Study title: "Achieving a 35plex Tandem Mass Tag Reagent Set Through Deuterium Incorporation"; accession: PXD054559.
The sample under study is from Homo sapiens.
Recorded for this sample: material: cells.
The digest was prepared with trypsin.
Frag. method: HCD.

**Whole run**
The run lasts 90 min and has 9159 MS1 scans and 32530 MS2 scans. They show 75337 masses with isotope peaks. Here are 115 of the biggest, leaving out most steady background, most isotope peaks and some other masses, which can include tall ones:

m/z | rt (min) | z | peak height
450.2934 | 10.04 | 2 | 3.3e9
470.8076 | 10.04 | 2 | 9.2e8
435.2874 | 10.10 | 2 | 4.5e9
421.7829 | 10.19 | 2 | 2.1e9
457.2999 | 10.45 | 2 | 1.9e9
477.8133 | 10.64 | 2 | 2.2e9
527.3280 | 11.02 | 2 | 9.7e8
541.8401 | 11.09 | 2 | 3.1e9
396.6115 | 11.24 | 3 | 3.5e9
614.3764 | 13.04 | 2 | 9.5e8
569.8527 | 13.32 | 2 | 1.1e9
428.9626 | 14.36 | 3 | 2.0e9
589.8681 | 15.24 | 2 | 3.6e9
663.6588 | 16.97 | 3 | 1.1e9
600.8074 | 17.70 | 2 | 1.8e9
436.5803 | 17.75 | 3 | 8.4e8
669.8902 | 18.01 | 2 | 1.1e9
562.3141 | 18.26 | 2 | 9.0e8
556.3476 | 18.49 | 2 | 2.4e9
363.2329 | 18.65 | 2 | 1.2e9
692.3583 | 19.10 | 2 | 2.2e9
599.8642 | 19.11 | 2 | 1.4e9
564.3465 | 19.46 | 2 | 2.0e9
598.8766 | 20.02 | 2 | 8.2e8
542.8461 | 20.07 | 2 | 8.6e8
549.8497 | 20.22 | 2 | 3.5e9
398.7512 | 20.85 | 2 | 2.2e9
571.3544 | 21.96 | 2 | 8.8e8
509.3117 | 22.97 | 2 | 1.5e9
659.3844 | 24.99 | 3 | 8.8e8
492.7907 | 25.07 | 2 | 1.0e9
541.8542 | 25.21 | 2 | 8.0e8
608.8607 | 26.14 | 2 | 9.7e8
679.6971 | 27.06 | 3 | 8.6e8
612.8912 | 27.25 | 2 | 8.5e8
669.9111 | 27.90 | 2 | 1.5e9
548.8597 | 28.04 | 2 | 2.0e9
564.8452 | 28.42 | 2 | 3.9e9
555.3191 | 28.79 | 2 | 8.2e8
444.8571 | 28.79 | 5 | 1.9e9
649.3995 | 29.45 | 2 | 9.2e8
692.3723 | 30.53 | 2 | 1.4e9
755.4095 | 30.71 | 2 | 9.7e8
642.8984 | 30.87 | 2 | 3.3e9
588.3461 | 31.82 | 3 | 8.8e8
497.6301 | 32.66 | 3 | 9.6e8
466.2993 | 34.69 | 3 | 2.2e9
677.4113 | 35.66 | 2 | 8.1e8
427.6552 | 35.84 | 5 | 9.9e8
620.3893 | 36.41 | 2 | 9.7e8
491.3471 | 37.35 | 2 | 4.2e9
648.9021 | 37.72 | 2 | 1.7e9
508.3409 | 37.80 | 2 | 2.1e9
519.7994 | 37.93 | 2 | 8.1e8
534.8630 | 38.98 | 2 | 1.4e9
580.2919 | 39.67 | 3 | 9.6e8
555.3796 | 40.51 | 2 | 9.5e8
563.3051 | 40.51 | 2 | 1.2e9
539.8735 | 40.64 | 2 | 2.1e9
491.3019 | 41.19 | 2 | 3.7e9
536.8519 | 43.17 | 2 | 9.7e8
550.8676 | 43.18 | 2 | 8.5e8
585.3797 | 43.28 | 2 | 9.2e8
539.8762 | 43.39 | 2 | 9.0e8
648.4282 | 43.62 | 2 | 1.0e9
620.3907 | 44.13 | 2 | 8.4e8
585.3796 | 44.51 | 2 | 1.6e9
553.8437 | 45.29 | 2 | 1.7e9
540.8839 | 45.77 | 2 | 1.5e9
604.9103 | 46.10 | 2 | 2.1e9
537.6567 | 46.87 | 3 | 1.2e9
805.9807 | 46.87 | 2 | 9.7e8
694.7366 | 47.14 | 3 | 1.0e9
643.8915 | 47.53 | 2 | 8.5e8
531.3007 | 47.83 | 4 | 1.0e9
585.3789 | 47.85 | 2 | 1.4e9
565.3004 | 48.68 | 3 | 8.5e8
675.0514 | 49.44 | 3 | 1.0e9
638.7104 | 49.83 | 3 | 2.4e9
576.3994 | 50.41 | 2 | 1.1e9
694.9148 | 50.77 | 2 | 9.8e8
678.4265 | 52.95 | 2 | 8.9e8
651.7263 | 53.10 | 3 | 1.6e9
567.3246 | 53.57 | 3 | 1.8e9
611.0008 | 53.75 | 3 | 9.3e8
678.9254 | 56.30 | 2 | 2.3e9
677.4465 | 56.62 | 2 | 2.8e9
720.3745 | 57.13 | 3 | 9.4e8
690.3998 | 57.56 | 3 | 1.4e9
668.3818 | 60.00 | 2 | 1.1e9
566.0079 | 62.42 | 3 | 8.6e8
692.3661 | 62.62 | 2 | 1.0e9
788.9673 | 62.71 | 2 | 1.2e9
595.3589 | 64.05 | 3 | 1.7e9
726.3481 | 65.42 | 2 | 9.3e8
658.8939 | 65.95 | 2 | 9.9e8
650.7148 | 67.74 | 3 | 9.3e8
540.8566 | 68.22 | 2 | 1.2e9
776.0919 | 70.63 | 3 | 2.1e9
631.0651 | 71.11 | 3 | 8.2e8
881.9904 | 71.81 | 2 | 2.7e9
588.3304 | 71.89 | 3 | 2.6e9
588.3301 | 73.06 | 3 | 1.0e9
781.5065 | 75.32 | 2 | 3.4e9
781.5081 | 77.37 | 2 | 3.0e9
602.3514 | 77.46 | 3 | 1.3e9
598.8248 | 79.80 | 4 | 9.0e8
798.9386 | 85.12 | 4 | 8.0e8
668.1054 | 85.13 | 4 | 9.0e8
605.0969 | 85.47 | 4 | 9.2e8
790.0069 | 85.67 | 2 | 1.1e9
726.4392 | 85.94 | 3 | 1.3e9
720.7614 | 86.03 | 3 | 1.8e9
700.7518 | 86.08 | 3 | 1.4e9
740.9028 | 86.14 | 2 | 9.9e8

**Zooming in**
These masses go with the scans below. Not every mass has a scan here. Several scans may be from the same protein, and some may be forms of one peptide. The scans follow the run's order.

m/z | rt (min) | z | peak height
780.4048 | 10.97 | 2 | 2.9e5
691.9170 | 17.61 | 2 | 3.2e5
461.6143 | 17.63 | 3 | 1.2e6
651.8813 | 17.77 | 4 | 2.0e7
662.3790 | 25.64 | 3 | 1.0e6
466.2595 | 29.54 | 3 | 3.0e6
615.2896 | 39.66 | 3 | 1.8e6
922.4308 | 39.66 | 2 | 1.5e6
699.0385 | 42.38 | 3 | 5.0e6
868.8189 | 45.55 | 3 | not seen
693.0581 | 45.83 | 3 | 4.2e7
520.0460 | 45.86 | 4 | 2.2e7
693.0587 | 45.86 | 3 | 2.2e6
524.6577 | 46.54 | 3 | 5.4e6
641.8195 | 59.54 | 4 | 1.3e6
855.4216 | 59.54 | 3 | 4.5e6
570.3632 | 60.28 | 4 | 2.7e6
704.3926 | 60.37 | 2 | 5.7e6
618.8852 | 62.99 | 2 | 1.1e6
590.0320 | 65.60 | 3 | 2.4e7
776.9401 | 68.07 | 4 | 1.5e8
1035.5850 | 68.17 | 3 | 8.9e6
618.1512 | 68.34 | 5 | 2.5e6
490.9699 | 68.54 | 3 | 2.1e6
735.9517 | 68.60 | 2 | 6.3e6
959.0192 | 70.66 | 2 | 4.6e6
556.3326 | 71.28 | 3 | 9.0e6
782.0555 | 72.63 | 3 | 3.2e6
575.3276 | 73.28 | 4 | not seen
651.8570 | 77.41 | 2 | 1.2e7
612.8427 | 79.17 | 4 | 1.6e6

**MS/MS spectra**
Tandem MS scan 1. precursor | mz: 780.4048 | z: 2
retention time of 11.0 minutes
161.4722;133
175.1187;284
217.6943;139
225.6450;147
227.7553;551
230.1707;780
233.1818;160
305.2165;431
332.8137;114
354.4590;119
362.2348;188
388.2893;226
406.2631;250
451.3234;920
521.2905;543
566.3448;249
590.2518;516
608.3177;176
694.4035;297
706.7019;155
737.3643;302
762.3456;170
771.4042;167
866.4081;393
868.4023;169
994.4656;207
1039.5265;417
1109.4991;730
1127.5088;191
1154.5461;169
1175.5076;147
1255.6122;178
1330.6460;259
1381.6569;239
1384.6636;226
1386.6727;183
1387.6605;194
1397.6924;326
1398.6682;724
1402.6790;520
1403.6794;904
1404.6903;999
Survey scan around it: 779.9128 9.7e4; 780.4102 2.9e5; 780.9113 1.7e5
Candidates: {"[TMTpro]-TDSEEQDK[TMTpro]": "99%"}
Protein: DNA polymerase epsilon subunit 3 (POLE3, Q9NRF9)
Fragment annotation:
  305.2165 whole tag
  406.2631 b1
  451.3234 y1
  521.2905 b2
  566.3448 y2
  608.3177 b3
  694.4035 y3
  737.3643 b4
  771.4042 p-H2O^2
  866.4081 b5
  994.4656 b6
  1039.5265 y6
  1109.4991 b7
  1154.5461 y7

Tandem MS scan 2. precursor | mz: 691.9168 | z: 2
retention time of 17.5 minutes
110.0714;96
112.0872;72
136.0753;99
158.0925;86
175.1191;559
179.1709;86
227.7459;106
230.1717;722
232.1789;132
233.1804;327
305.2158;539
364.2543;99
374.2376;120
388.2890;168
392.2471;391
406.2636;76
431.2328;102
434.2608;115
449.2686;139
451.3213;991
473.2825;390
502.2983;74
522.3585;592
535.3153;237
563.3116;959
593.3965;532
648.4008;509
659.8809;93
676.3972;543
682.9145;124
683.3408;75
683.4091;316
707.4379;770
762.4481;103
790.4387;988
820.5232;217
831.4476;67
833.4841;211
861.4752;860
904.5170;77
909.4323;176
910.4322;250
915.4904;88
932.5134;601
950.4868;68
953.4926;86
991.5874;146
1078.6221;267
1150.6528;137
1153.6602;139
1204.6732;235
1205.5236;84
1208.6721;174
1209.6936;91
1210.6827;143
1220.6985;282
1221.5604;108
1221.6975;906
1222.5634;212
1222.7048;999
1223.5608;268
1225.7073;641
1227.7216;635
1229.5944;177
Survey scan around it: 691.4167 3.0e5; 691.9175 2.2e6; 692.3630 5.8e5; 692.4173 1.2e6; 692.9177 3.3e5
Candidates: {"[TMTpro]-SGNINAAK[TMTpro]": "99%"}
Protein: T-complex protein 1 subunit gamma (CCT3, P49368)
Fragment annotation:
  305.2158 whole tag
  364.2543 a1
  392.2471 b1
  449.2686 b2
  451.3213 y1
  522.3585 y2
  535.3153 a3
  563.3116 b3
  593.3965 y3
  648.4008 a4
  676.3972 b4
  682.9145 p-H2O^2
  683.4091 p-NH3^2
  707.4379 y4
  762.4481 a5
  790.4387 b5
  820.5232 y5
  833.4841 a6
  861.4752 b6
  904.5170 a7
  915.4904 b7-NH3
  932.5134 b7
  991.5874 y7

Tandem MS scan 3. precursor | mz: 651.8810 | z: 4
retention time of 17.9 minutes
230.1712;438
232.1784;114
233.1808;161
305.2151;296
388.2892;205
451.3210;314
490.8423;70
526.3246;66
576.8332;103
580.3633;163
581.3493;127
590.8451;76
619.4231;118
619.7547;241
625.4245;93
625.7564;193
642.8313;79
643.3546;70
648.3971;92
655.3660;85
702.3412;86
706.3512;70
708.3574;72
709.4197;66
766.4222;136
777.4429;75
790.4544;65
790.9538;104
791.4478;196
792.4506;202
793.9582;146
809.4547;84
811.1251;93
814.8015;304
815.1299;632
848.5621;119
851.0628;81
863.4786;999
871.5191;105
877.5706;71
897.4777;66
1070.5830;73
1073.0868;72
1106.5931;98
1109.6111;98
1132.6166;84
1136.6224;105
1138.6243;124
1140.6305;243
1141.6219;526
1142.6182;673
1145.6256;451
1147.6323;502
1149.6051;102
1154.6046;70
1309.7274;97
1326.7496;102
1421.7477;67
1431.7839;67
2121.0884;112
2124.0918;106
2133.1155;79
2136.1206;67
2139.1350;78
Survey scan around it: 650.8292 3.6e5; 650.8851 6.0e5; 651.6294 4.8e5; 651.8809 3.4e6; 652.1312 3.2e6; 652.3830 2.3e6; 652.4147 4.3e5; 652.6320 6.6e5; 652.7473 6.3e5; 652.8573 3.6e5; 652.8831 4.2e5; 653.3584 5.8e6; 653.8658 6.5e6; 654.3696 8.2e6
Candidates: {"[TMTpro]-GK[TMTpro]QEEEK[TMTpro]PGEEK[TMTpro]": "99%"}
Protein: Pre-mRNA-processing factor 17 (CDC40, O60508)
Fragment annotation:
  305.2151 whole tag
  451.3210 y1
  526.3246 b4^2
  580.3633 y2
  581.3493 b7^3
  590.8451 b5^2
  648.3971 y6^2
  655.3660 b6^2
  766.4222 y4
  777.4429 y8^2
  863.4786 y5
  871.5191 b7^2
  897.4777 y10-NH3^2
  1309.7274 b6

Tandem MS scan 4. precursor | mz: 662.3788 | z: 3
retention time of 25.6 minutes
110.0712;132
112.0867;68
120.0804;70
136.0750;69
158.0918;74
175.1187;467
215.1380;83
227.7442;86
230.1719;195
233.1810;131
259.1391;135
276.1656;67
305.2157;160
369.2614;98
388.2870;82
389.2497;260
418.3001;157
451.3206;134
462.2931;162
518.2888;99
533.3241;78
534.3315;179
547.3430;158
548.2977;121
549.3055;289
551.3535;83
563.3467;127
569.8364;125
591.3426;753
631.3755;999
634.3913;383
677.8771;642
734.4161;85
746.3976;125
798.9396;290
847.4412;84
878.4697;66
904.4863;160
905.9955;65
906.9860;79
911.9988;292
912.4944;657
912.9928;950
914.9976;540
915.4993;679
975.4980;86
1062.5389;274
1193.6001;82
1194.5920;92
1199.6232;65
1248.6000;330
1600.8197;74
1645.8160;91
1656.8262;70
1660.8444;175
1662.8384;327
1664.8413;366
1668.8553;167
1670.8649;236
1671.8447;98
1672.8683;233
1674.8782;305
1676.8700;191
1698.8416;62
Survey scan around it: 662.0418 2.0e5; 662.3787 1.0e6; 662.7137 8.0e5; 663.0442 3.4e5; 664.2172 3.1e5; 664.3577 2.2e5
Candidates: {"[TMTpro]-K[TMTpro]GESQTDIEITR": "99%"}
Protein: T-complex protein 1 subunit gamma (CCT3, P49368)
Fragment annotation:
  112.0867 R-NH3 immonium
  158.0918 y1-NH3
  175.1187 y1
  259.1391 y2-NH3
  276.1656 y2
  305.2157 whole tag
  369.2614 b1^2
  389.2497 y3
  462.2931 b3^2
  518.2888 y4
  569.8364 b5^2
  631.3755 y5
  677.8771 b7^2
  734.4161 b8^2
  746.3976 y6
  798.9396 b9^2
  847.4412 y7
  905.9955 b11^2
  975.4980 y8
  1062.5389 y9
  1248.6000 y11

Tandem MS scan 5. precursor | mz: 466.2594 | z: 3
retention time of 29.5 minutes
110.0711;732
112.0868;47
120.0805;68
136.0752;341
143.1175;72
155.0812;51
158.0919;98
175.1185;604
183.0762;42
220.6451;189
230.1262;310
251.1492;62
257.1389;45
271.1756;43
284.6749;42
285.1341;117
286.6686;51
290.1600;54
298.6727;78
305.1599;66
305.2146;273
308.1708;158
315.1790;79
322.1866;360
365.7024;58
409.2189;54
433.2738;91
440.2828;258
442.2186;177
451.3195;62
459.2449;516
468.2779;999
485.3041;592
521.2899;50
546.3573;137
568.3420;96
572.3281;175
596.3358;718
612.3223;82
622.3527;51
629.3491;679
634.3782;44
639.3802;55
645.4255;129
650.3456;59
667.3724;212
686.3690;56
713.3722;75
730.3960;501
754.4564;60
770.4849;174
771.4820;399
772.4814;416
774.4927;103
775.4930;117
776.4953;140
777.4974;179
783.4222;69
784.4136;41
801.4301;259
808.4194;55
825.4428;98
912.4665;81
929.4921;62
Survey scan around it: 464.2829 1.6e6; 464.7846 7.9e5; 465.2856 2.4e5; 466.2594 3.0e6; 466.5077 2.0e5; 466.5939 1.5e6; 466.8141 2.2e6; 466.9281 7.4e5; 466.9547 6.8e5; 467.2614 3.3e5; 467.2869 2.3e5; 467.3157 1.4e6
Candidates: {"[TMTpro]-YQATGLHFR": "99%"}
Protein: Ras GTPase-activating-like protein IQGAP3 (IQGAP3, Q86VI3)
Fragment annotation:
  110.0711 H immonium
  112.0868 R-NH3 immonium
  120.0805 F immonium
  136.0752 Y immonium
  158.0919 y1-NH3
  175.1185 y1
  230.1262 y3^2
  251.1492 internal-LH
  257.1389 internal-HF-CO
  285.1341 internal-HF
  286.6686 y4^2
  305.1599 y2-NH3
  305.2146 whole tag
  308.1708 internal-GLH
  315.1790 y5^2
  322.1866 y2
  365.7024 y6^2
  409.2189 internal-TGLH
  440.2828 a1
  442.2186 y3-NH3
  459.2449 y3
  468.2779 b1
  568.3420 a2
  572.3281 y4
  596.3358 b2
  612.3223 y5-NH3
  629.3491 y5
  639.3802 a3
  650.3456 b3-NH3
  667.3724 b3
  713.3722 y6-NH3
  730.3960 y6
  783.4222 y7-H2O
  784.4136 y7-NH3
  801.4301 y7
  808.4194 b5-NH3
  825.4428 b5
  912.4665 y8-NH3
  929.4921 y8

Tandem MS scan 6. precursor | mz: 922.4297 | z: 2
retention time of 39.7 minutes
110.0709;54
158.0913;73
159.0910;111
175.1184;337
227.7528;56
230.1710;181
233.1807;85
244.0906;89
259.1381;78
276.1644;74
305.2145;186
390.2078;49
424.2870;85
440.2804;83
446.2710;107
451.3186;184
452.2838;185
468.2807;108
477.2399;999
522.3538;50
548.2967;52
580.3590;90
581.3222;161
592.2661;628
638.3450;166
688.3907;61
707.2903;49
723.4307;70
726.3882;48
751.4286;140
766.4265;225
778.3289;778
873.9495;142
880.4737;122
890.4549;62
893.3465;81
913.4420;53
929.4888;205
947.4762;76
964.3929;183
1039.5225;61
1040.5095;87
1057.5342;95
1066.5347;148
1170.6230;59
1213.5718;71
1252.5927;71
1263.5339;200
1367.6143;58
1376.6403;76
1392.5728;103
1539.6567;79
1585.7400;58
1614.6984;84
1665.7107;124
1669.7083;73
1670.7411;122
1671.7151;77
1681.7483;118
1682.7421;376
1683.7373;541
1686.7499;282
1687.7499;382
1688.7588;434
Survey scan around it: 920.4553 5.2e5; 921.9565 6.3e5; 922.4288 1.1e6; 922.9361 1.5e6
Candidates: {"[TMTpro]-FEGLEADADDSNTR": "90%"}
Protein: Ras GTPase-activating-like protein IQGAP3 (IQGAP3, Q86VI3)
Fragment annotation:
  158.0913 y1-NH3
  175.1184 y1
  259.1381 y2-NH3
  276.1644 y2
  305.2145 whole tag
  390.2078 y3
  424.2870 a1
  452.2838 b1
  477.2399 y4
  581.3222 b2
  592.2661 y5
  638.3450 b3
  707.2903 y6
  723.4307 a4
  751.4286 b4
  778.3289 y7
  880.4737 b5
  893.3465 y8
  964.3929 y9
  1066.5347 b7
  1252.5927 b9
  1263.5339 y12
  1367.6143 b10
  1392.5728 y13

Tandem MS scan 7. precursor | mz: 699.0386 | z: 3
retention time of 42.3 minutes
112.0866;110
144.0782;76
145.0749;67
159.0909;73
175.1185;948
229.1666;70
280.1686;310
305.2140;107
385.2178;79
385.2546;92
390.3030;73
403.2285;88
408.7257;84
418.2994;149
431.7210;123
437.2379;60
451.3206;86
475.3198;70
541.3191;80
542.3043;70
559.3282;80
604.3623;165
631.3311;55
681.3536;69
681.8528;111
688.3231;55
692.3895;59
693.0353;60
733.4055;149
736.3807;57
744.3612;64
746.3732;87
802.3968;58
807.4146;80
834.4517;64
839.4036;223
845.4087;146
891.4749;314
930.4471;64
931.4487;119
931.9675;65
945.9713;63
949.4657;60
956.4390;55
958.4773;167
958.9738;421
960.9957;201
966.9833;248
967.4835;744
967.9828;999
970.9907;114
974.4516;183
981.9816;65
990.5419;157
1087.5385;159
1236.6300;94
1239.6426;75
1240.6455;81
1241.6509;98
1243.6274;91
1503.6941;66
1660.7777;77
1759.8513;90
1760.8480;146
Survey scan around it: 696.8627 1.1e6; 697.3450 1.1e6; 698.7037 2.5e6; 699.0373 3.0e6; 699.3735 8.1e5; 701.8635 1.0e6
Candidates: {"[TMTpro]-IGEETGVIETSDRLDR selected as M+1": "99%"}
Protein: Protocadherin Fat 1 (FAT1, Q14517)
Fragment annotation:
  112.0866 R-NH3 immonium
  175.1185 y1
  280.1686 y4^2
  305.2140 whole tag
  385.2178 y3-H2O
  390.3030 a1
  403.2285 y3
  418.2994 b1
  431.7210 y7^2
  475.3198 b2
  541.3191 y4-H2O
  542.3043 y4-NH3
  559.3282 y4
  604.3623 b3
  681.3536 y12^2
  681.8528 y12^2 13C
  693.0353 p-NH3^3
  733.4055 b4
  744.3612 y6-NH3
  834.4517 b5
  845.4087 y7-NH3
  891.4749 b6
  974.4516 y8-NH3
  990.5419 b7
  1087.5385 y9-NH3
  1243.6274 y11-NH3

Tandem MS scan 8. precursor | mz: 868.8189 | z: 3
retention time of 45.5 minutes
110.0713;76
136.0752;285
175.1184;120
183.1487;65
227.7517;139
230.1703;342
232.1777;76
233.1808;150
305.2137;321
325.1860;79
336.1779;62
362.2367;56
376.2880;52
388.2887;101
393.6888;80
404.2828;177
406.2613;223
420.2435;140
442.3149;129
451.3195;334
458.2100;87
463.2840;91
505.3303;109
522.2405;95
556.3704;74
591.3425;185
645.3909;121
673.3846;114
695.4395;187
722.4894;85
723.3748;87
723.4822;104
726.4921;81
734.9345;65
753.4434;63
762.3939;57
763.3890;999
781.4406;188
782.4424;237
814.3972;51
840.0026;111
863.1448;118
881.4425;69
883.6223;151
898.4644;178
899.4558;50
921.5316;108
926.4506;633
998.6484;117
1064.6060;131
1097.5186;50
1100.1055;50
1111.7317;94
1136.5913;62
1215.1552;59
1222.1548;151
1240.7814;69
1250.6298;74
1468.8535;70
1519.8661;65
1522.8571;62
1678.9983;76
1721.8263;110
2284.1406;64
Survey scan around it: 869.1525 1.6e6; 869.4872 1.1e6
Candidates: no reliable match

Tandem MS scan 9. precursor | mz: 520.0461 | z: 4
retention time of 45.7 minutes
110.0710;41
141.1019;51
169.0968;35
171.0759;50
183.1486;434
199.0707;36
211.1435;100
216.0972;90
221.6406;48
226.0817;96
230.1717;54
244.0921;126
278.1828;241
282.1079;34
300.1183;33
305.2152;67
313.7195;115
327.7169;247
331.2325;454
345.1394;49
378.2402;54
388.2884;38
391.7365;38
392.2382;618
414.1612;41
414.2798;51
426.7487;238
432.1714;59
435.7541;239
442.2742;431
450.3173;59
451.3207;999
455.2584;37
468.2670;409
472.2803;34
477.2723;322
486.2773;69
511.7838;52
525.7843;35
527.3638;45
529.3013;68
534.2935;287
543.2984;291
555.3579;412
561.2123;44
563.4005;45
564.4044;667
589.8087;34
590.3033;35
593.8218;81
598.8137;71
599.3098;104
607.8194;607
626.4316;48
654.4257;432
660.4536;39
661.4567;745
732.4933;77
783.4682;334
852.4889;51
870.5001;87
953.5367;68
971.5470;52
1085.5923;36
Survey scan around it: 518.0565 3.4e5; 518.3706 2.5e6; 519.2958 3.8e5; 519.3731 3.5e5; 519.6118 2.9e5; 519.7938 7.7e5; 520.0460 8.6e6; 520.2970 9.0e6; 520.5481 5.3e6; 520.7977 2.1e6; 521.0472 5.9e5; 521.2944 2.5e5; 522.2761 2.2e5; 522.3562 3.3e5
Candidates: {"[TMTpro]-HLVESTNEMAPLK[TMTpro]": "99%"}
Protein: UDP-glucose:glycoprotein glucosyltransferase 1 (UGGT1, Q9NYU2)
Fragment annotation:
  110.0710 H immonium
  141.1019 internal-AP-CO
  169.0968 internal-AP
  183.1486 internal-PL-CO
  211.1435 internal-PL
  216.0972 internal-TN
  221.6406 b1^2
  226.0817 internal-NE-H2O
  244.0921 internal-NE
  278.1828 b2^2
  305.2152 whole tag
  327.7169 b3^2
  331.2325 y3^2
  345.1394 internal-TNE
  392.2382 b4^2
  414.2798 a1
  426.7487 b5-H2O^2
  432.1714 internal-ESTN
  435.7541 b5^2
  442.2742 b1
  451.3207 y1
  477.2723 b6-H2O^2
  486.2773 b6^2
  527.3638 a2
  534.2935 b7-H2O^2
  543.2984 b7^2
  555.3579 b2
  564.4044 y2
  598.8137 b8-H2O^2
  599.3098 b8-NH3^2
  607.8194 b8^2
  626.4316 a3
  654.4257 b3
  661.4567 y3
  732.4933 y4
  783.4682 b4
  852.4889 b5-H2O
  870.5001 b5
  953.5367 b6-H2O
  971.5470 b6
  1085.5923 b7

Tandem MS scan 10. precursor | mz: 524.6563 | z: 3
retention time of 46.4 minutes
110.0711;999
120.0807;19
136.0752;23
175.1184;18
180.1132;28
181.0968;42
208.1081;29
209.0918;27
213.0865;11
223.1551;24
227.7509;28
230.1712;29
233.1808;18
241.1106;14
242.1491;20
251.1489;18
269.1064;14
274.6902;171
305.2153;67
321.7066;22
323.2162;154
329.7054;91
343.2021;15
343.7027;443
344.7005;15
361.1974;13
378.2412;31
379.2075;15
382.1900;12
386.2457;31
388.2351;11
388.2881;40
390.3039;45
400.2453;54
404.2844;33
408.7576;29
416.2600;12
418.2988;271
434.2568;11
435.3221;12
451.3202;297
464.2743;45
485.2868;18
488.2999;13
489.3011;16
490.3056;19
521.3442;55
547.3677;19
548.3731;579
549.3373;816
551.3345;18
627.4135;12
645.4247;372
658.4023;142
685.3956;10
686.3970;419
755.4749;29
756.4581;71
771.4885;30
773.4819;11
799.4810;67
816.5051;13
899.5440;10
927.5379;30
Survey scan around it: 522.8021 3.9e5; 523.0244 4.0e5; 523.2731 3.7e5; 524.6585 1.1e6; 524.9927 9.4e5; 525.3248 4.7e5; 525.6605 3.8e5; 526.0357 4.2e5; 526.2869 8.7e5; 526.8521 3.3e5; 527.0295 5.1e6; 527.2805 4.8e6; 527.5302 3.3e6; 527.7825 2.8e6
Candidates: {"[TMTpro]-LMHIQPPK[TMTpro]": "99%"}
Protein: Mediator of RNA polymerase II transcription subunit 19 (MED19, A0JLT2)
Fragment annotation:
  110.0711 H immonium
  223.1551 internal-HI-CO
  241.1106 internal-MH-CO
  242.1491 internal-IQ
  251.1489 internal-HI
  269.1064 internal-MH
  274.6902 y2^2
  305.2153 whole tag
  323.2162 y3^2
  343.7027 b3^2
  379.2075 internal-HIQ
  382.1900 internal-MHI
  390.3039 a1
  400.2453 b4^2
  418.2988 b1
  451.3202 y1
  464.2743 b5^2
  521.3442 a2
  548.3731 y2
  549.3373 b2
  627.4135 y3-H2O
  645.4247 y3
  658.4023 a3
  686.3970 b3
  755.4749 y4-H2O
  756.4581 y4-NH3
  771.4885 a4
  773.4819 y4
  799.4810 b4
  899.5440 a5
  927.5379 b5

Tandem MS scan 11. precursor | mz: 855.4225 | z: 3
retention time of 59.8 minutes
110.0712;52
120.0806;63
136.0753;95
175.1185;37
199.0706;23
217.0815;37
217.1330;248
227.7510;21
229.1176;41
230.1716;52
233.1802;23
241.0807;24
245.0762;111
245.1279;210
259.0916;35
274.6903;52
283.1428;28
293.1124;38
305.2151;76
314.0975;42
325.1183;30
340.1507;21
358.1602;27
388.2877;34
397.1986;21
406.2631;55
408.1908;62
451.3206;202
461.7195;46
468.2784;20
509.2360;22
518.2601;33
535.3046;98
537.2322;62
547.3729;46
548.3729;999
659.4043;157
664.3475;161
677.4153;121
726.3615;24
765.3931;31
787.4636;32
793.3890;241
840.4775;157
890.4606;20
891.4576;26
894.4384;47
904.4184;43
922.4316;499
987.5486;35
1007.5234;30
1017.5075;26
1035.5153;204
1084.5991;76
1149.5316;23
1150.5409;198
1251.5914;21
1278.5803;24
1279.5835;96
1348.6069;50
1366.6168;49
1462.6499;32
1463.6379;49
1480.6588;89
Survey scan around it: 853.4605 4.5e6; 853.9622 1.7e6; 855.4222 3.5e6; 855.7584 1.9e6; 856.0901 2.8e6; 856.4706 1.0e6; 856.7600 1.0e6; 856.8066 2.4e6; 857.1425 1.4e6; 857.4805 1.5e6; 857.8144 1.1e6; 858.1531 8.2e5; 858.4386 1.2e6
Candidates: {"[TMTpro]-TEEEELDESNPFYEPK[TMTpro]": "99%"}
Protein: EH domain-binding protein 1 (EHBP1, Q8NDI1)
Fragment annotation:
  120.0806 F immonium
  136.0753 Y immonium
  199.0706 internal-ES-H2O
  217.0815 internal-ES
  217.1330 internal-PF-CO
  229.1176 internal-LD
  241.0807 internal-EE-H2O
  245.0762 internal-DE
  245.1279 internal-PF
  259.0916 internal-EE
  274.6903 y2^2
  293.1124 internal-YE
  305.2151 whole tag
  340.1507 internal-ELD-H2O
  358.1602 internal-ELD
  406.2631 b1
  408.1908 internal-PFY
  451.3206 y1
  535.3046 b2
  537.2322 internal-PFYE
  548.3729 y2
  659.4043 y3-H2O
  664.3475 b3
  677.4153 y3
  765.3931 a4
  793.3890 b4
  840.4775 y4
  894.4384 a5
  904.4184 b5-H2O
  922.4316 b5
  987.5486 y5
  1007.5234 a6
  1017.5075 b6-H2O
  1035.5153 b6
  1084.5991 y6
  1150.5409 b7
  1251.5914 a8
  1279.5835 b8
  1348.6069 b9-H2O
  1366.6168 b9
  1462.6499 b10-H2O
  1463.6379 b10-NH3
  1480.6588 b10

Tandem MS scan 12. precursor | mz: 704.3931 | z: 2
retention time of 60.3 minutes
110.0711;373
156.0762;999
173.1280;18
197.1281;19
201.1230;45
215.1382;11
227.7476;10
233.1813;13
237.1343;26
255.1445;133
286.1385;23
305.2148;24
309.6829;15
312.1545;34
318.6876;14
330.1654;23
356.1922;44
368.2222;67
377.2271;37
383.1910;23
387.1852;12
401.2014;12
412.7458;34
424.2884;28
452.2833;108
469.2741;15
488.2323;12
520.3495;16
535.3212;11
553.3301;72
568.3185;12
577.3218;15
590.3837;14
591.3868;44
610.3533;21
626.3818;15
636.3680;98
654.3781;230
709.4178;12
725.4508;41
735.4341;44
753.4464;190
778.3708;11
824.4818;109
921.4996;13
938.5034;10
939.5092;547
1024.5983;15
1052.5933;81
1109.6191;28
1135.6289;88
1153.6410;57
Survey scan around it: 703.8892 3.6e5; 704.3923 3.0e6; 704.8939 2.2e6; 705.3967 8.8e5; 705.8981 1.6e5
Candidates: {"[TMTpro]-FTTVADITVH": "99%"}
Protein: Protocadherin Fat 1 (FAT1, Q14517)
Fragment annotation:
  110.0711 H immonium
  156.0762 y1
  173.1280 internal-TV-CO
  197.1281 internal-IT-H2O
  201.1230 internal-TV
  215.1382 internal-IT
  237.1343 y2-H2O
  255.1445 y2
  286.1385 internal-VAD
  305.2148 whole tag
  312.1545 internal-DIT-H2O
  330.1654 internal-DIT
  356.1922 y3
  387.1852 internal-TVAD
  401.2014 internal-ADIT
  424.2884 a1
  452.2833 b1
  469.2741 y4
  535.3212 b2-H2O
  553.3301 b2
  626.3818 a3
  636.3680 b3-H2O
  654.3781 b3
  725.4508 a4
  735.4341 b4-H2O
  753.4464 b4
  824.4818 b5
  921.4996 b6-H2O
  939.5092 b6
  1024.5983 a7
  1052.5933 b7
  1135.6289 b8-H2O
  1153.6410 b8

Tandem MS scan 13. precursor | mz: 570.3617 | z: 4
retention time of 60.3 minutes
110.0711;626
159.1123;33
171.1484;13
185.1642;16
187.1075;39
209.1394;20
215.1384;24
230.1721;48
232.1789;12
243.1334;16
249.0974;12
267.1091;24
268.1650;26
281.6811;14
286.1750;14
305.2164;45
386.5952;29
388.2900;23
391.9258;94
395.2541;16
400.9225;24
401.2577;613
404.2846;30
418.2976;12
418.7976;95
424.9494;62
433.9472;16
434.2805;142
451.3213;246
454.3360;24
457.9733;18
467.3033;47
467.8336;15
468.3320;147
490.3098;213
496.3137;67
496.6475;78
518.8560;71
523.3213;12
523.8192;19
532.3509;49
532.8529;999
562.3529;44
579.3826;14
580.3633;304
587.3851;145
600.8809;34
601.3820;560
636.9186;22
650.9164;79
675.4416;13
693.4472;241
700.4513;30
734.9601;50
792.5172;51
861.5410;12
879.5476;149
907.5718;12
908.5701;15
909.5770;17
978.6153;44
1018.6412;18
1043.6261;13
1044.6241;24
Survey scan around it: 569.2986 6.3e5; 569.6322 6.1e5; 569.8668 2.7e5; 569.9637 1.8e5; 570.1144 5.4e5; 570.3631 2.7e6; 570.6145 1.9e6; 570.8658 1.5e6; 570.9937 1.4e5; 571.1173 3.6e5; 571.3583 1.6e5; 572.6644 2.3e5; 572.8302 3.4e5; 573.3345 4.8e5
Candidates: {"[TMTpro]-VK[TMTpro]VEHVVSVLEK[TMTpro]": "99%"}
Protein: UDP-glucose:glycoprotein glucosyltransferase 1 (UGGT1, Q9NYU2)
Fragment annotation:
  110.0711 H immonium
  159.1123 internal-VS-CO
  187.1075 internal-VS
  215.1384 internal-LE-CO
  243.1334 internal-LE
  249.0974 internal-EH-H2O
  267.1091 internal-EH
  268.1650 internal-VVS-H2O
  281.6811 y2-H2O^2
  286.1750 internal-VVS
  305.2164 whole tag
  401.2577 b5^3
  404.2846 b1
  418.7976 b2^2
  434.2805 b6^3
  451.3213 y1
  467.3033 b7^3
  468.3320 b3^2
  496.3137 b8^3
  496.6475 b8^3 13C
  532.8529 b4^2
  562.3529 y2-H2O
  580.3633 y2
  601.3820 b5^2
  650.9164 b6^2
  675.4416 y3-H2O
  693.4472 y3
  700.4513 b7^2
  734.9601 b8-H2O^2
  792.5172 y4
  861.5410 y5-H2O
  879.5476 y5
  978.6153 y6

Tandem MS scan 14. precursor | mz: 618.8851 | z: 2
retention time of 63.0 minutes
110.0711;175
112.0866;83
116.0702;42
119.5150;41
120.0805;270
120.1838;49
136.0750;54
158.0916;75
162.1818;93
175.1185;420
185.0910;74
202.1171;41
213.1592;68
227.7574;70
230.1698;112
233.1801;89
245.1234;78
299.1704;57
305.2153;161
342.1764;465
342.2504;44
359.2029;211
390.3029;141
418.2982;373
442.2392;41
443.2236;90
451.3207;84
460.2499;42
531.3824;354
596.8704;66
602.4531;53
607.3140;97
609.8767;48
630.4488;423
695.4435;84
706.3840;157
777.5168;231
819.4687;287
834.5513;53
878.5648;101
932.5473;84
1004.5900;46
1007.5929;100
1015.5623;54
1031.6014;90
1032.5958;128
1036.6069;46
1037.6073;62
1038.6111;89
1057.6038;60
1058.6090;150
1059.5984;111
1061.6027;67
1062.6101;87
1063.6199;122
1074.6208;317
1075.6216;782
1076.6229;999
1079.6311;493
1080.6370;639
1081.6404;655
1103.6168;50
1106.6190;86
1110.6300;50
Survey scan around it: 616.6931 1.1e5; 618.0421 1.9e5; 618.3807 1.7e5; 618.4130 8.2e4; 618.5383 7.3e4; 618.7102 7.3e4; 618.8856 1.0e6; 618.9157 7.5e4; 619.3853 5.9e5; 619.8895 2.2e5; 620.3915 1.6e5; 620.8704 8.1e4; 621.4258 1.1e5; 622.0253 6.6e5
Candidates: {"[TMTpro]-ILVFTPSR": "99%"}
Protein: Probable ribonuclease ZC3H12B (ZC3H12B, Q5HYM0) (or a close relative)
Fragment annotation:
  112.0866 R-NH3 immonium
  120.0805 F immonium
  158.0916 y1-NH3
  175.1185 y1
  245.1234 y2-NH3
  305.2153 whole tag
  342.1764 y3-NH3
  359.2029 y3
  390.3029 a1
  418.2982 b1
  442.2392 y4-H2O
  443.2236 y4-NH3
  460.2499 y4
  531.3824 b2
  602.4531 a3
  607.3140 y5
  609.8767 p-H2O^2
  630.4488 b3
  706.3840 y6
  777.5168 b4
  819.4687 y7
  878.5648 b5

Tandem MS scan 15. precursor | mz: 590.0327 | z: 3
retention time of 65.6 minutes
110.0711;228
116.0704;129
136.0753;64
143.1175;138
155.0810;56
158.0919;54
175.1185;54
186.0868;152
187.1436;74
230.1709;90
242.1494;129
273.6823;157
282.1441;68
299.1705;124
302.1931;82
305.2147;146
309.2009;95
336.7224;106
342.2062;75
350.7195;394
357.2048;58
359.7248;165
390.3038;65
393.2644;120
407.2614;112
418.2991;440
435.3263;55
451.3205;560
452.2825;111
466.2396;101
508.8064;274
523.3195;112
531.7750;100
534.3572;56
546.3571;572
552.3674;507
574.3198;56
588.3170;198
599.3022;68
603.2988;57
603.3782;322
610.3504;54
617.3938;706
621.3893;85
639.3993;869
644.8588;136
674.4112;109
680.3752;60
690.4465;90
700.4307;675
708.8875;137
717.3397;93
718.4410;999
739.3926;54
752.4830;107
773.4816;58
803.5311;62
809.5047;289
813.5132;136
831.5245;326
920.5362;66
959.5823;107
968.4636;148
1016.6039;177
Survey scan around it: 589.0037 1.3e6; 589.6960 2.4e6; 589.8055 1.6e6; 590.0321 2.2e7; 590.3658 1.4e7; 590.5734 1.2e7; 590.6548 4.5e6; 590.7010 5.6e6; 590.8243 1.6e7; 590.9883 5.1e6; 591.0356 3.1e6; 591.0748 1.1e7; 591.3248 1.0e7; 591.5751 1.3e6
Candidates: {"[TMTpro]-LQATLQGLSTK[TMTpro]": "99%"}
Protein: Ras GTPase-activating-like protein IQGAP3 (IQGAP3, Q86VI3)
Fragment annotation:
  158.0919 internal-QG-CO
  186.0868 internal-QG
  242.1494 internal-LQ
  299.1705 internal-LQG
  305.2147 whole tag
  390.3038 a1
  418.2991 b1
  451.3205 y1
  534.3572 y2-H2O
  546.3571 b2
  552.3674 y2
  617.3938 b3
  621.3893 y3-H2O
  639.3993 y3
  690.4465 a4
  700.4307 b4-H2O
  718.4410 b4
  752.4830 y4
  803.5311 a5
  809.5047 y5
  813.5132 b5-H2O
  831.5245 b5
  920.5362 y6-NH3
  959.5823 b6
  1016.6039 b7

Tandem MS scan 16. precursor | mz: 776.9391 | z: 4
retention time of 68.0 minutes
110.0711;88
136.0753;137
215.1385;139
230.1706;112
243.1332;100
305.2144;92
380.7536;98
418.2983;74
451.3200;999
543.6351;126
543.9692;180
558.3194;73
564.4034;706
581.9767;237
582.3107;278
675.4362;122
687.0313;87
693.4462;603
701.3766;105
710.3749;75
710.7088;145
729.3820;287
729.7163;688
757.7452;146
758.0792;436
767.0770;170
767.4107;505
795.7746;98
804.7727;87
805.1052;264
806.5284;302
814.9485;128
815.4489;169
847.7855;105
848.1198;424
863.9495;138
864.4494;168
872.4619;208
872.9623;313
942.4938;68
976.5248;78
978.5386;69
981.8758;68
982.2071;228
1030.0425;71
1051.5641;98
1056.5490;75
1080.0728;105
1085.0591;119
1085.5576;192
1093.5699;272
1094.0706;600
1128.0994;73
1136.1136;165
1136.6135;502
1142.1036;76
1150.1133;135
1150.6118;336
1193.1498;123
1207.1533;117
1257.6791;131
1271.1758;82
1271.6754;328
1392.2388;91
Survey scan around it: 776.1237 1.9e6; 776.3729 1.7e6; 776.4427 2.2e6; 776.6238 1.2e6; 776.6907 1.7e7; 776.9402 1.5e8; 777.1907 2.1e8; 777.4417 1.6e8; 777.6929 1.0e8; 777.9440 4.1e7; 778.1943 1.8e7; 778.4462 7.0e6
Candidates: {"[TMTpro]-IVSRPEELREDDVGTGAGLLEIK[TMTpro]": "99%"}
Protein: T-complex protein 1 subunit gamma (CCT3, P49368)
Fragment annotation:
  305.2144 whole tag
  380.7536 b4^2
  418.2983 b1
  451.3200 y1
  543.6351 b11^3
  543.9692 b11^3 13C
  558.3194 b7^2
  564.4034 y2
  581.9767 b12^3
  582.3107 b12^3 13C
  675.4362 y3-H2O
  693.4462 y3
  710.3749 b17^3
  710.7088 b17^3 13C
  729.3820 b18^3
  729.7163 b18^3 13C
  767.0770 b19^3
  804.7727 b20^3
  806.5284 y4
  814.9485 b11^2
  815.4489 b11^2 13C
  847.7855 b21^3
  863.9495 b12-NH3^2
  864.4494 b12-NH3^2 13C
  872.4619 b12^2
  872.9623 b12^2 13C
  1051.5641 y17-NH3^2
  1056.5490 b17-NH3^2
  1085.0591 b18-NH3^2
  1085.5576 b18-NH3^2 13C
  1093.5699 b18^2
  1094.0706 b18^2 13C
  1150.1133 b19^2
  1150.6118 b19^2 13C
  1271.1758 b21^2

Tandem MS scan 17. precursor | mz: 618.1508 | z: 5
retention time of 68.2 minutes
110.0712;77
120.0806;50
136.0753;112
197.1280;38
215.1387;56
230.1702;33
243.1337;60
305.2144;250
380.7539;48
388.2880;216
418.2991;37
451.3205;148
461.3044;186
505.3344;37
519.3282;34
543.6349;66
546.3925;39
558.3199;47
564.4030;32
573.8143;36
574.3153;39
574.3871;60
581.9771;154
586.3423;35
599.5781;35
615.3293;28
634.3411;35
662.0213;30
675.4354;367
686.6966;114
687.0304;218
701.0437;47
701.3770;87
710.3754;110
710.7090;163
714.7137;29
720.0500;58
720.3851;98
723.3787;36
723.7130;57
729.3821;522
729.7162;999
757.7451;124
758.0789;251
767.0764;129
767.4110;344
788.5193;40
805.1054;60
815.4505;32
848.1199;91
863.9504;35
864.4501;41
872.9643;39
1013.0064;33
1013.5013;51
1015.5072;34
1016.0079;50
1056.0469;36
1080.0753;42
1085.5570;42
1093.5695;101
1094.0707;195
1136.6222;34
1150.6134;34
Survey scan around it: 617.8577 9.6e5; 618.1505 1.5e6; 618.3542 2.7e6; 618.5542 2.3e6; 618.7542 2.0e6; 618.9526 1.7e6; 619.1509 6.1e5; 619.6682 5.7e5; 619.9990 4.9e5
Relative to scan 16, this peptide measures about 18.01 Da lighter. Recurring here: scan 16's b11^3, b12^3, b17^3, b18^2, b18^3, b19^3, y1 and y2. Moved by the same mass: that scan's y3 to 675.4354, y4 to 788.5193.
Candidates: {"[TMTpro]-IVSRPEELREDDVGTGAGLLE[Dehydrated]IK[TMTpro]": "85%"}
Protein: T-complex protein 1 subunit gamma (CCT3, P49368)
Fragment annotation:
  305.2144 whole tag
  380.7539 b4^2
  418.2991 b1
  451.3205 y1
  543.6349 b11^3
  546.3925 y2-H2O
  558.3199 b7^2
  564.4030 y2
  581.9771 b12^3
  675.4354 y3
  686.6966 b16^3
  687.0304 b16^3 13C
  710.3754 b17^3
  710.7090 b17^3 13C
  729.3821 b18^3
  729.7162 b18^3 13C
  767.0764 b19^3
  767.4110 b19^3 13C
  788.5193 y4
  863.9504 b12-NH3^2
  864.4501 b12-NH3^2 13C
  1056.0469 b17-H2O^2
  1093.5695 b18^2
  1094.0707 b18^2 13C

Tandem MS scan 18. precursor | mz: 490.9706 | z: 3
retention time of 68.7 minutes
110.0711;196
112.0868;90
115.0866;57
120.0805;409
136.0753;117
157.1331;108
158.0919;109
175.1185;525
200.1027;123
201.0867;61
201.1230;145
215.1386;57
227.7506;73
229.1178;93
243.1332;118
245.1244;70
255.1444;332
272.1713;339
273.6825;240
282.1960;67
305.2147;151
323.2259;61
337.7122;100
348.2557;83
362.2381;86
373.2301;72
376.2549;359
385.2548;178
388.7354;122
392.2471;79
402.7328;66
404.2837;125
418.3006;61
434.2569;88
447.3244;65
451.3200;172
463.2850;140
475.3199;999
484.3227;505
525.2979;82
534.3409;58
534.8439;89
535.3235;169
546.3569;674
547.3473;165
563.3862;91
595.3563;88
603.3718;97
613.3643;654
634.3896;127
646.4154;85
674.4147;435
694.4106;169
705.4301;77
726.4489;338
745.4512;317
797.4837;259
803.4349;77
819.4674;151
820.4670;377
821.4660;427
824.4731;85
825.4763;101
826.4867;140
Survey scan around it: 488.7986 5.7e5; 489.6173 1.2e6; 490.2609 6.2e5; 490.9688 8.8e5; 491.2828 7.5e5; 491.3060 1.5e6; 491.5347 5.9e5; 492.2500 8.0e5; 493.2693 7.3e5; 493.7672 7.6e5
Candidates: {"[TMTpro]-AVAQALEVIPR": "99%"}
Protein: T-complex protein 1 subunit gamma (CCT3, P49368)
Fragment annotation:
  112.0868 R-NH3 immonium
  158.0919 y1-NH3
  175.1185 y1
  200.1027 internal-AQ
  201.1230 internal-EV-CO
  215.1386 internal-LE-CO
  229.1178 internal-EV
  243.1332 internal-LE
  255.1444 y2-NH3
  272.1713 y2
  305.2147 whole tag
  348.2557 a1
  376.2549 b1
  385.2548 y3
  447.3244 a2
  475.3199 b2
  484.3227 y4
  546.3569 b3
  595.3563 y5-H2O
  613.3643 y5
  646.4154 a4
  674.4147 b4
  726.4489 y6
  745.4512 b5
  797.4837 y7

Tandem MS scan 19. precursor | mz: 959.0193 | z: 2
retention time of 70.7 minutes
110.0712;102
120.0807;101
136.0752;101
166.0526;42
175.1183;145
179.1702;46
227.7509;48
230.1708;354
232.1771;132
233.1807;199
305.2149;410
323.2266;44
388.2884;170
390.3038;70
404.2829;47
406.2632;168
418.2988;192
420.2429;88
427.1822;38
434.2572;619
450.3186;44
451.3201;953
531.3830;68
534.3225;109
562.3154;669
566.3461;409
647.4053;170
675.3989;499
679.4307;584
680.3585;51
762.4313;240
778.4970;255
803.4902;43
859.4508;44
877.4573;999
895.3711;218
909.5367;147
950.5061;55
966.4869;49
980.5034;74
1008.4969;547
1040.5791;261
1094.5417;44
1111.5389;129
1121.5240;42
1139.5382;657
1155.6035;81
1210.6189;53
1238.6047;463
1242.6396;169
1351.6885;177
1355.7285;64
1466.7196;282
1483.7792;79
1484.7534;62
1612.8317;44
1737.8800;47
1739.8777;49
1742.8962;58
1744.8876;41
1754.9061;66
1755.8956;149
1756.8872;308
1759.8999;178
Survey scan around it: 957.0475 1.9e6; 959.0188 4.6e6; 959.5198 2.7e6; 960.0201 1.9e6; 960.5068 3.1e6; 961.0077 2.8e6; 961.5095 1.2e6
Candidates: {"[TMTpro]-EQLSDMMVLDK[TMTpro]": "99%"}
Protein: Ras GTPase-activating-like protein IQGAP3 (IQGAP3, Q86VI3)
Fragment annotation:
  305.2149 whole tag
  406.2632 a1
  434.2572 b1
  451.3201 y1
  534.3225 a2
  562.3154 b2
  566.3461 y2
  647.4053 a3
  675.3989 b3
  679.4307 y3
  762.4313 b4
  778.4970 y4
  859.4508 b5-H2O
  877.4573 b5
  909.5367 y5
  950.5061 p-NH3^2
  980.5034 a6
  1008.4969 b6
  1040.5791 y6
  1111.5389 a7
  1121.5240 b7-H2O
  1139.5382 b7
  1155.6035 y7
  1210.6189 a8
  1238.6047 b8
  1242.6396 y8
  1351.6885 b9
  1355.7285 y9
  1466.7196 b10
  1483.7792 y10

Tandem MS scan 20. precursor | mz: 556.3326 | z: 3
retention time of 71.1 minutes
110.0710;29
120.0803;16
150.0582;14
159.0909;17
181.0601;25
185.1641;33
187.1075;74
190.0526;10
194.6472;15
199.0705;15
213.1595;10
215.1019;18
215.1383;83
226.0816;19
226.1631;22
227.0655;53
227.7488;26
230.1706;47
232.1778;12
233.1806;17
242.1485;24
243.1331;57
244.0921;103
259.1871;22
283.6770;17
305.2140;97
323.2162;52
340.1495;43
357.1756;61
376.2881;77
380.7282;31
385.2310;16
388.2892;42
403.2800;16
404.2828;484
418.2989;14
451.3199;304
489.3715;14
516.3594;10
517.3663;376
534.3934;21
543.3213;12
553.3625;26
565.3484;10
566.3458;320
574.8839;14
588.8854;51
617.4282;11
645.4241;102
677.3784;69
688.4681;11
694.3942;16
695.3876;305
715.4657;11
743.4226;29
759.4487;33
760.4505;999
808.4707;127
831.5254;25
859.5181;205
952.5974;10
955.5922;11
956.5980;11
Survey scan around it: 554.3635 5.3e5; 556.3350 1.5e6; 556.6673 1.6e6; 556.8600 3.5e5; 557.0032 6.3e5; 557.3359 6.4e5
Candidates: {"[TMTpro]-VIQDVLEDK[TMTpro]": "99%"}
Protein: Ras GTPase-activating-like protein IQGAP3 (IQGAP3, Q86VI3)
Fragment annotation:
  185.1641 internal-VL-CO
  187.1075 internal-DV-CO
  213.1595 internal-VL
  215.1019 internal-DV
  215.1383 internal-LE-CO
  226.1631 y1^2
  242.1485 internal-IQ
  243.1331 internal-LE
  244.0921 internal-QD
  283.6770 y2^2
  305.2140 whole tag
  357.1756 internal-IQD
  376.2881 a1
  404.2828 b1
  451.3199 y1
  489.3715 a2
  517.3663 b2
  566.3458 y2
  617.4282 a3
  645.4241 b3
  677.3784 y3-H2O
  695.3876 y3
  743.4226 b4-NH3
  760.4505 b4
  808.4707 y4
  831.5254 a5
  859.5181 b5

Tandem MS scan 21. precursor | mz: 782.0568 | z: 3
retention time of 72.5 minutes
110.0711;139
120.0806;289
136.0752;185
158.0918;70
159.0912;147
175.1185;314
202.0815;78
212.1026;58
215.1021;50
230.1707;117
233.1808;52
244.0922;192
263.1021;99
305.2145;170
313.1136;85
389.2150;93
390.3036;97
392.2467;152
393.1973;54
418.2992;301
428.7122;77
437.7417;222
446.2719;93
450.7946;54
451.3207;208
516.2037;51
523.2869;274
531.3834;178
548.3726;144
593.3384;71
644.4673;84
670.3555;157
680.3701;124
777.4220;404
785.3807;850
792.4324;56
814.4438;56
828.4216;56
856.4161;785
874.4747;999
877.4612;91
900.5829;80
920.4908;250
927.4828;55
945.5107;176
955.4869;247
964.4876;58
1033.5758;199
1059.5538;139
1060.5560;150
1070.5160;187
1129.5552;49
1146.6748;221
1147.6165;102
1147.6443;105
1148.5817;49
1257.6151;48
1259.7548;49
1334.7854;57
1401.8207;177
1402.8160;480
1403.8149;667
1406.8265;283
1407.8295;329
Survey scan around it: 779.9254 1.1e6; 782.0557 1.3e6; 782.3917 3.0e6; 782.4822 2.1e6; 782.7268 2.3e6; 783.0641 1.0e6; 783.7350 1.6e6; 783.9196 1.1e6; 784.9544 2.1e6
Candidates: {"[TMTpro]-SMFDAVDQSNAPPSFGTLR": "99%"}
Protein: Apoptosis-stimulating of p53 protein 2 (TP53BP2, Q13625)
Fragment annotation:
  120.0806 F immonium
  158.0918 y1-NH3
  175.1185 y1
  202.0815 internal-SN
  215.1021 internal-VD
  244.0922 internal-DQ
  263.1021 internal-FD
  305.2145 whole tag
  389.2150 y7^2
  392.2467 b1
  437.7417 y8^2
  446.2719 y4
  523.2869 b2
  593.3384 y5
  670.3555 b3
  680.3701 y6
  777.4220 y7
  785.3807 b4
  828.4216 a5
  856.4161 b5
  874.4747 y8
  945.5107 y9
  955.4869 b6
  1059.5538 y10
  1060.5560 y10 13C
  1070.5160 b7
  1129.5552 y11-NH3
  1257.6151 y12-NH3

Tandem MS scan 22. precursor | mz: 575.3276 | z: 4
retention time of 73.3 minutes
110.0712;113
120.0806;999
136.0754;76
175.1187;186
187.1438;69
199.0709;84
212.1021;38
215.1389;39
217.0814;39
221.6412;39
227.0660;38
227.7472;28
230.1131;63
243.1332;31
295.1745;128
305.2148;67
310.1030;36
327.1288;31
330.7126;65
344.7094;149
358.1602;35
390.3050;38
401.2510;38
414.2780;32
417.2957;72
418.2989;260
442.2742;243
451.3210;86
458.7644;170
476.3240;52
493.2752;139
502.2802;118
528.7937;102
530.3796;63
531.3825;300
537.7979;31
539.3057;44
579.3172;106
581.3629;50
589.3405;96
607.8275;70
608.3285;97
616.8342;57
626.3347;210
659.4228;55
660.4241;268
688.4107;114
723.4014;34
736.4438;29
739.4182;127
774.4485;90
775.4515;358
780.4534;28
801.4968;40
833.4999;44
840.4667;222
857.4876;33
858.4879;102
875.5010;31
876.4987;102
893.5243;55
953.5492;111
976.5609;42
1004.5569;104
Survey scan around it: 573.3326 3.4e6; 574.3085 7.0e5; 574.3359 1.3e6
Candidates: {"[TMTpro]-HFVIDSATGIITLSNLHR": "99%"}
Protein: Protocadherin Fat 1 (FAT1, Q14517)
Fragment annotation:
  110.0712 H immonium
  120.0806 F immonium
  175.1187 y1
  187.1438 internal-IT-CO
  212.1021 internal-ATG-H2O
  215.1389 internal-IT
  221.6412 b1^2
  230.1131 internal-ATG
  295.1745 b2^2
  305.2148 whole tag
  344.7094 b3^2
  401.2510 b4^2
  414.2780 a1
  442.2742 b1
  458.7644 b5^2
  493.2752 b6-H2O^2
  502.2802 b6^2
  528.7937 b7-H2O^2
  537.7979 b7^2
  539.3057 y4
  579.3172 b8-H2O^2
  589.3405 b2
  607.8275 b9-H2O^2
  608.3285 y5-H2O
  616.8342 b9^2
  626.3347 y5
  660.4241 a3
  688.4107 b3
  739.4182 y6
  801.4968 b4
  840.4667 y7
  953.5492 y8

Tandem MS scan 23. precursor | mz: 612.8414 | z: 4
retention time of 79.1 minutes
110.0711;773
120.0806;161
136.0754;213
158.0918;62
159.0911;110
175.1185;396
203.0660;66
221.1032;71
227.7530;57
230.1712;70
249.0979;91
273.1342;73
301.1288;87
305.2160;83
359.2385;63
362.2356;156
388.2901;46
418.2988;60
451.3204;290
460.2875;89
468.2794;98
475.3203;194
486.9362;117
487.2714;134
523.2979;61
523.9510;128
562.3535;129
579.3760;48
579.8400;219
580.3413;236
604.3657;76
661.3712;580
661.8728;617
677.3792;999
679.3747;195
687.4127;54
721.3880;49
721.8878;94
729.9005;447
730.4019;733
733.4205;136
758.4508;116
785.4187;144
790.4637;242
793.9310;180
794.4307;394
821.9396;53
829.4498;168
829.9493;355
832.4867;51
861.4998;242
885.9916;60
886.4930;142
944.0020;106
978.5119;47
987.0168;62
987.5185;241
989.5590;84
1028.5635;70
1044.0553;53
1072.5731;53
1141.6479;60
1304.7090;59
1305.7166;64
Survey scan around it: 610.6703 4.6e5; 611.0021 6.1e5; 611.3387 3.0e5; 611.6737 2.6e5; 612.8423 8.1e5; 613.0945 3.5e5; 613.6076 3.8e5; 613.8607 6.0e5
Candidates: {"[TMTpro]-GISDLAQHYLMRANITAIR selected as M+1": "90%"}
Protein: T-complex protein 1 subunit gamma (CCT3, P49368)
Fragment annotation:
  110.0711 H immonium
  136.0754 Y immonium
  158.0918 y1-NH3
  175.1185 y1
  203.0660 internal-SD
  273.1342 internal-HY-CO
  301.1288 internal-HY
  305.2160 whole tag
  359.2385 y3
  362.2356 b1
  460.2875 y4
  475.3203 b2
  486.9362 y12^3
  487.2714 y12^3 13C
  523.2979 y9^2
  562.3535 b3
  579.8400 y10^2
  580.3413 y10^2 13C
  661.3712 y11^2
  661.8728 y11^2 13C
  677.3792 b4
  687.4127 y6
  721.3880 y12-NH3^2
  721.8878 y12-NH3^2 13C
  729.9005 y12^2
  730.4019 y12^2 13C
  758.4508 y7
  785.4187 y13-NH3^2
  790.4637 b5
  793.9310 y13^2
  794.4307 y13^2 13C
  829.4498 y14^2
  829.9493 y14^2 13C
  861.4998 b6
  885.9916 y15^2
  886.4930 y15^2 13C
  978.5119 y17-NH3^2
  987.0168 y17^2
  987.5185 y17^2 13C
  989.5590 b7
  1028.5635 y9-NH3
  1141.6479 y10-NH3
  1304.7090 y11-NH3
  1305.7166 y11-NH3 13C

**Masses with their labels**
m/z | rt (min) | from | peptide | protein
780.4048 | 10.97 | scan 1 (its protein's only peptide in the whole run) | [TMTpro]-TDSEEQDK[TMTpro] | POLE3 (rests on one peptide)
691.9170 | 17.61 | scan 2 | [TMTpro]-SGNINAAK[TMTpro] | CCT3
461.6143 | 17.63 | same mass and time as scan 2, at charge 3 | [TMTpro]-SGNINAAK[TMTpro] | CCT3
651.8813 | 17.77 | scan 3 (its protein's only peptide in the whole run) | [TMTpro]-GK[TMTpro]QEEEK[TMTpro]PGEEK[TMTpro] | CDC40 (rests on one peptide)
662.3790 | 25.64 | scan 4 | [TMTpro]-K[TMTpro]GESQTDIEITR | CCT3
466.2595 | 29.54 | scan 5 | [TMTpro]-YQATGLHFR | IQGAP3
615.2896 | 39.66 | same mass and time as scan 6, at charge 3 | [TMTpro]-FEGLEADADDSNTR | IQGAP3
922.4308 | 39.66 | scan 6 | [TMTpro]-FEGLEADADDSNTR | IQGAP3
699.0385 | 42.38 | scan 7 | [TMTpro]-IGEETGVIETSDRLDR selected as M+1 | FAT1
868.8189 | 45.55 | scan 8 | not assigned | -
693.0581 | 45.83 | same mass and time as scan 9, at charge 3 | [TMTpro]-HLVESTNEMAPLK[TMTpro] | UGGT1
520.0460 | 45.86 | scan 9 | [TMTpro]-HLVESTNEMAPLK[TMTpro] | UGGT1
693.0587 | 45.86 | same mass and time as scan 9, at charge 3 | [TMTpro]-HLVESTNEMAPLK[TMTpro] | UGGT1
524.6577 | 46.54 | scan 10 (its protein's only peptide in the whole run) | [TMTpro]-LMHIQPPK[TMTpro] | MED19 (rests on one peptide)
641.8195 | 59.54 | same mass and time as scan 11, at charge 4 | [TMTpro]-TEEEELDESNPFYEPK[TMTpro] | EHBP1
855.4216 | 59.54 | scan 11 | [TMTpro]-TEEEELDESNPFYEPK[TMTpro] | EHBP1
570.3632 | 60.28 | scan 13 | [TMTpro]-VK[TMTpro]VEHVVSVLEK[TMTpro] | UGGT1
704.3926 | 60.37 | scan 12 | [TMTpro]-FTTVADITVH | FAT1
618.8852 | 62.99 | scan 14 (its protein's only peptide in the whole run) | [TMTpro]-ILVFTPSR | ZC3H12B (or a close relative) (rests on one peptide)
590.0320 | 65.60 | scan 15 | [TMTpro]-LQATLQGLSTK[TMTpro] | IQGAP3
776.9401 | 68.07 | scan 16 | [TMTpro]-IVSRPEELREDDVGTGAGLLEIK[TMTpro] | CCT3
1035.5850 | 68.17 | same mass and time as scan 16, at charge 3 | [TMTpro]-IVSRPEELREDDVGTGAGLLEIK[TMTpro] | CCT3
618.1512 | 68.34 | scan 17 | [TMTpro]-IVSRPEELREDDVGTGAGLLE[Dehydrated]IK[TMTpro] | CCT3
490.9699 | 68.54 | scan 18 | [TMTpro]-AVAQALEVIPR | CCT3
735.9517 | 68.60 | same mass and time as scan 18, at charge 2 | [TMTpro]-AVAQALEVIPR | CCT3
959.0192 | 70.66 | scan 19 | [TMTpro]-EQLSDMMVLDK[TMTpro] | IQGAP3
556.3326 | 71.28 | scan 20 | [TMTpro]-VIQDVLEDK[TMTpro] | IQGAP3
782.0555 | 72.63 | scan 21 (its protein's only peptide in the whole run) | [TMTpro]-SMFDAVDQSNAPPSFGTLR | TP53BP2 (rests on one peptide)
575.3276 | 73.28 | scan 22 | [TMTpro]-HFVIDSATGIITLSNLHR | FAT1
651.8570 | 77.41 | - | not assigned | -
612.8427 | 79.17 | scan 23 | [TMTpro]-GISDLAQHYLMRANITAIR selected as M+1 | CCT3

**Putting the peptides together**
- Scans 2, 4, 16, 17, 18 and 23: 5 peptides of T-complex protein 1 subunit gamma (CCT3, P49368). These scans cover residues 24-31, 249-260, 295-313, 331-353 and 439-449 of its 545 residues.
- Scans 5, 6, 15, 19 and 20: 5 peptides of Ras GTPase-activating-like protein IQGAP3 (IQGAP3, Q86VI3). These scans cover residues 93-101, 928-938, 1059-1067, 1350-1363 and 1487-1497 of its 1631 residues.
- Scans 7, 12 and 22: 3 peptides of Protocadherin Fat 1 (FAT1, Q14517). These scans cover residues 1084-1099, 2437-2454 and 3621-3630 of its 4588 residues.
- Scans 9 and 13: 2 peptides of UDP-glucose:glycoprotein glucosyltransferase 1 (UGGT1, Q9NYU2). These scans cover residues 307-319 and 584-595 of its 1555 residues.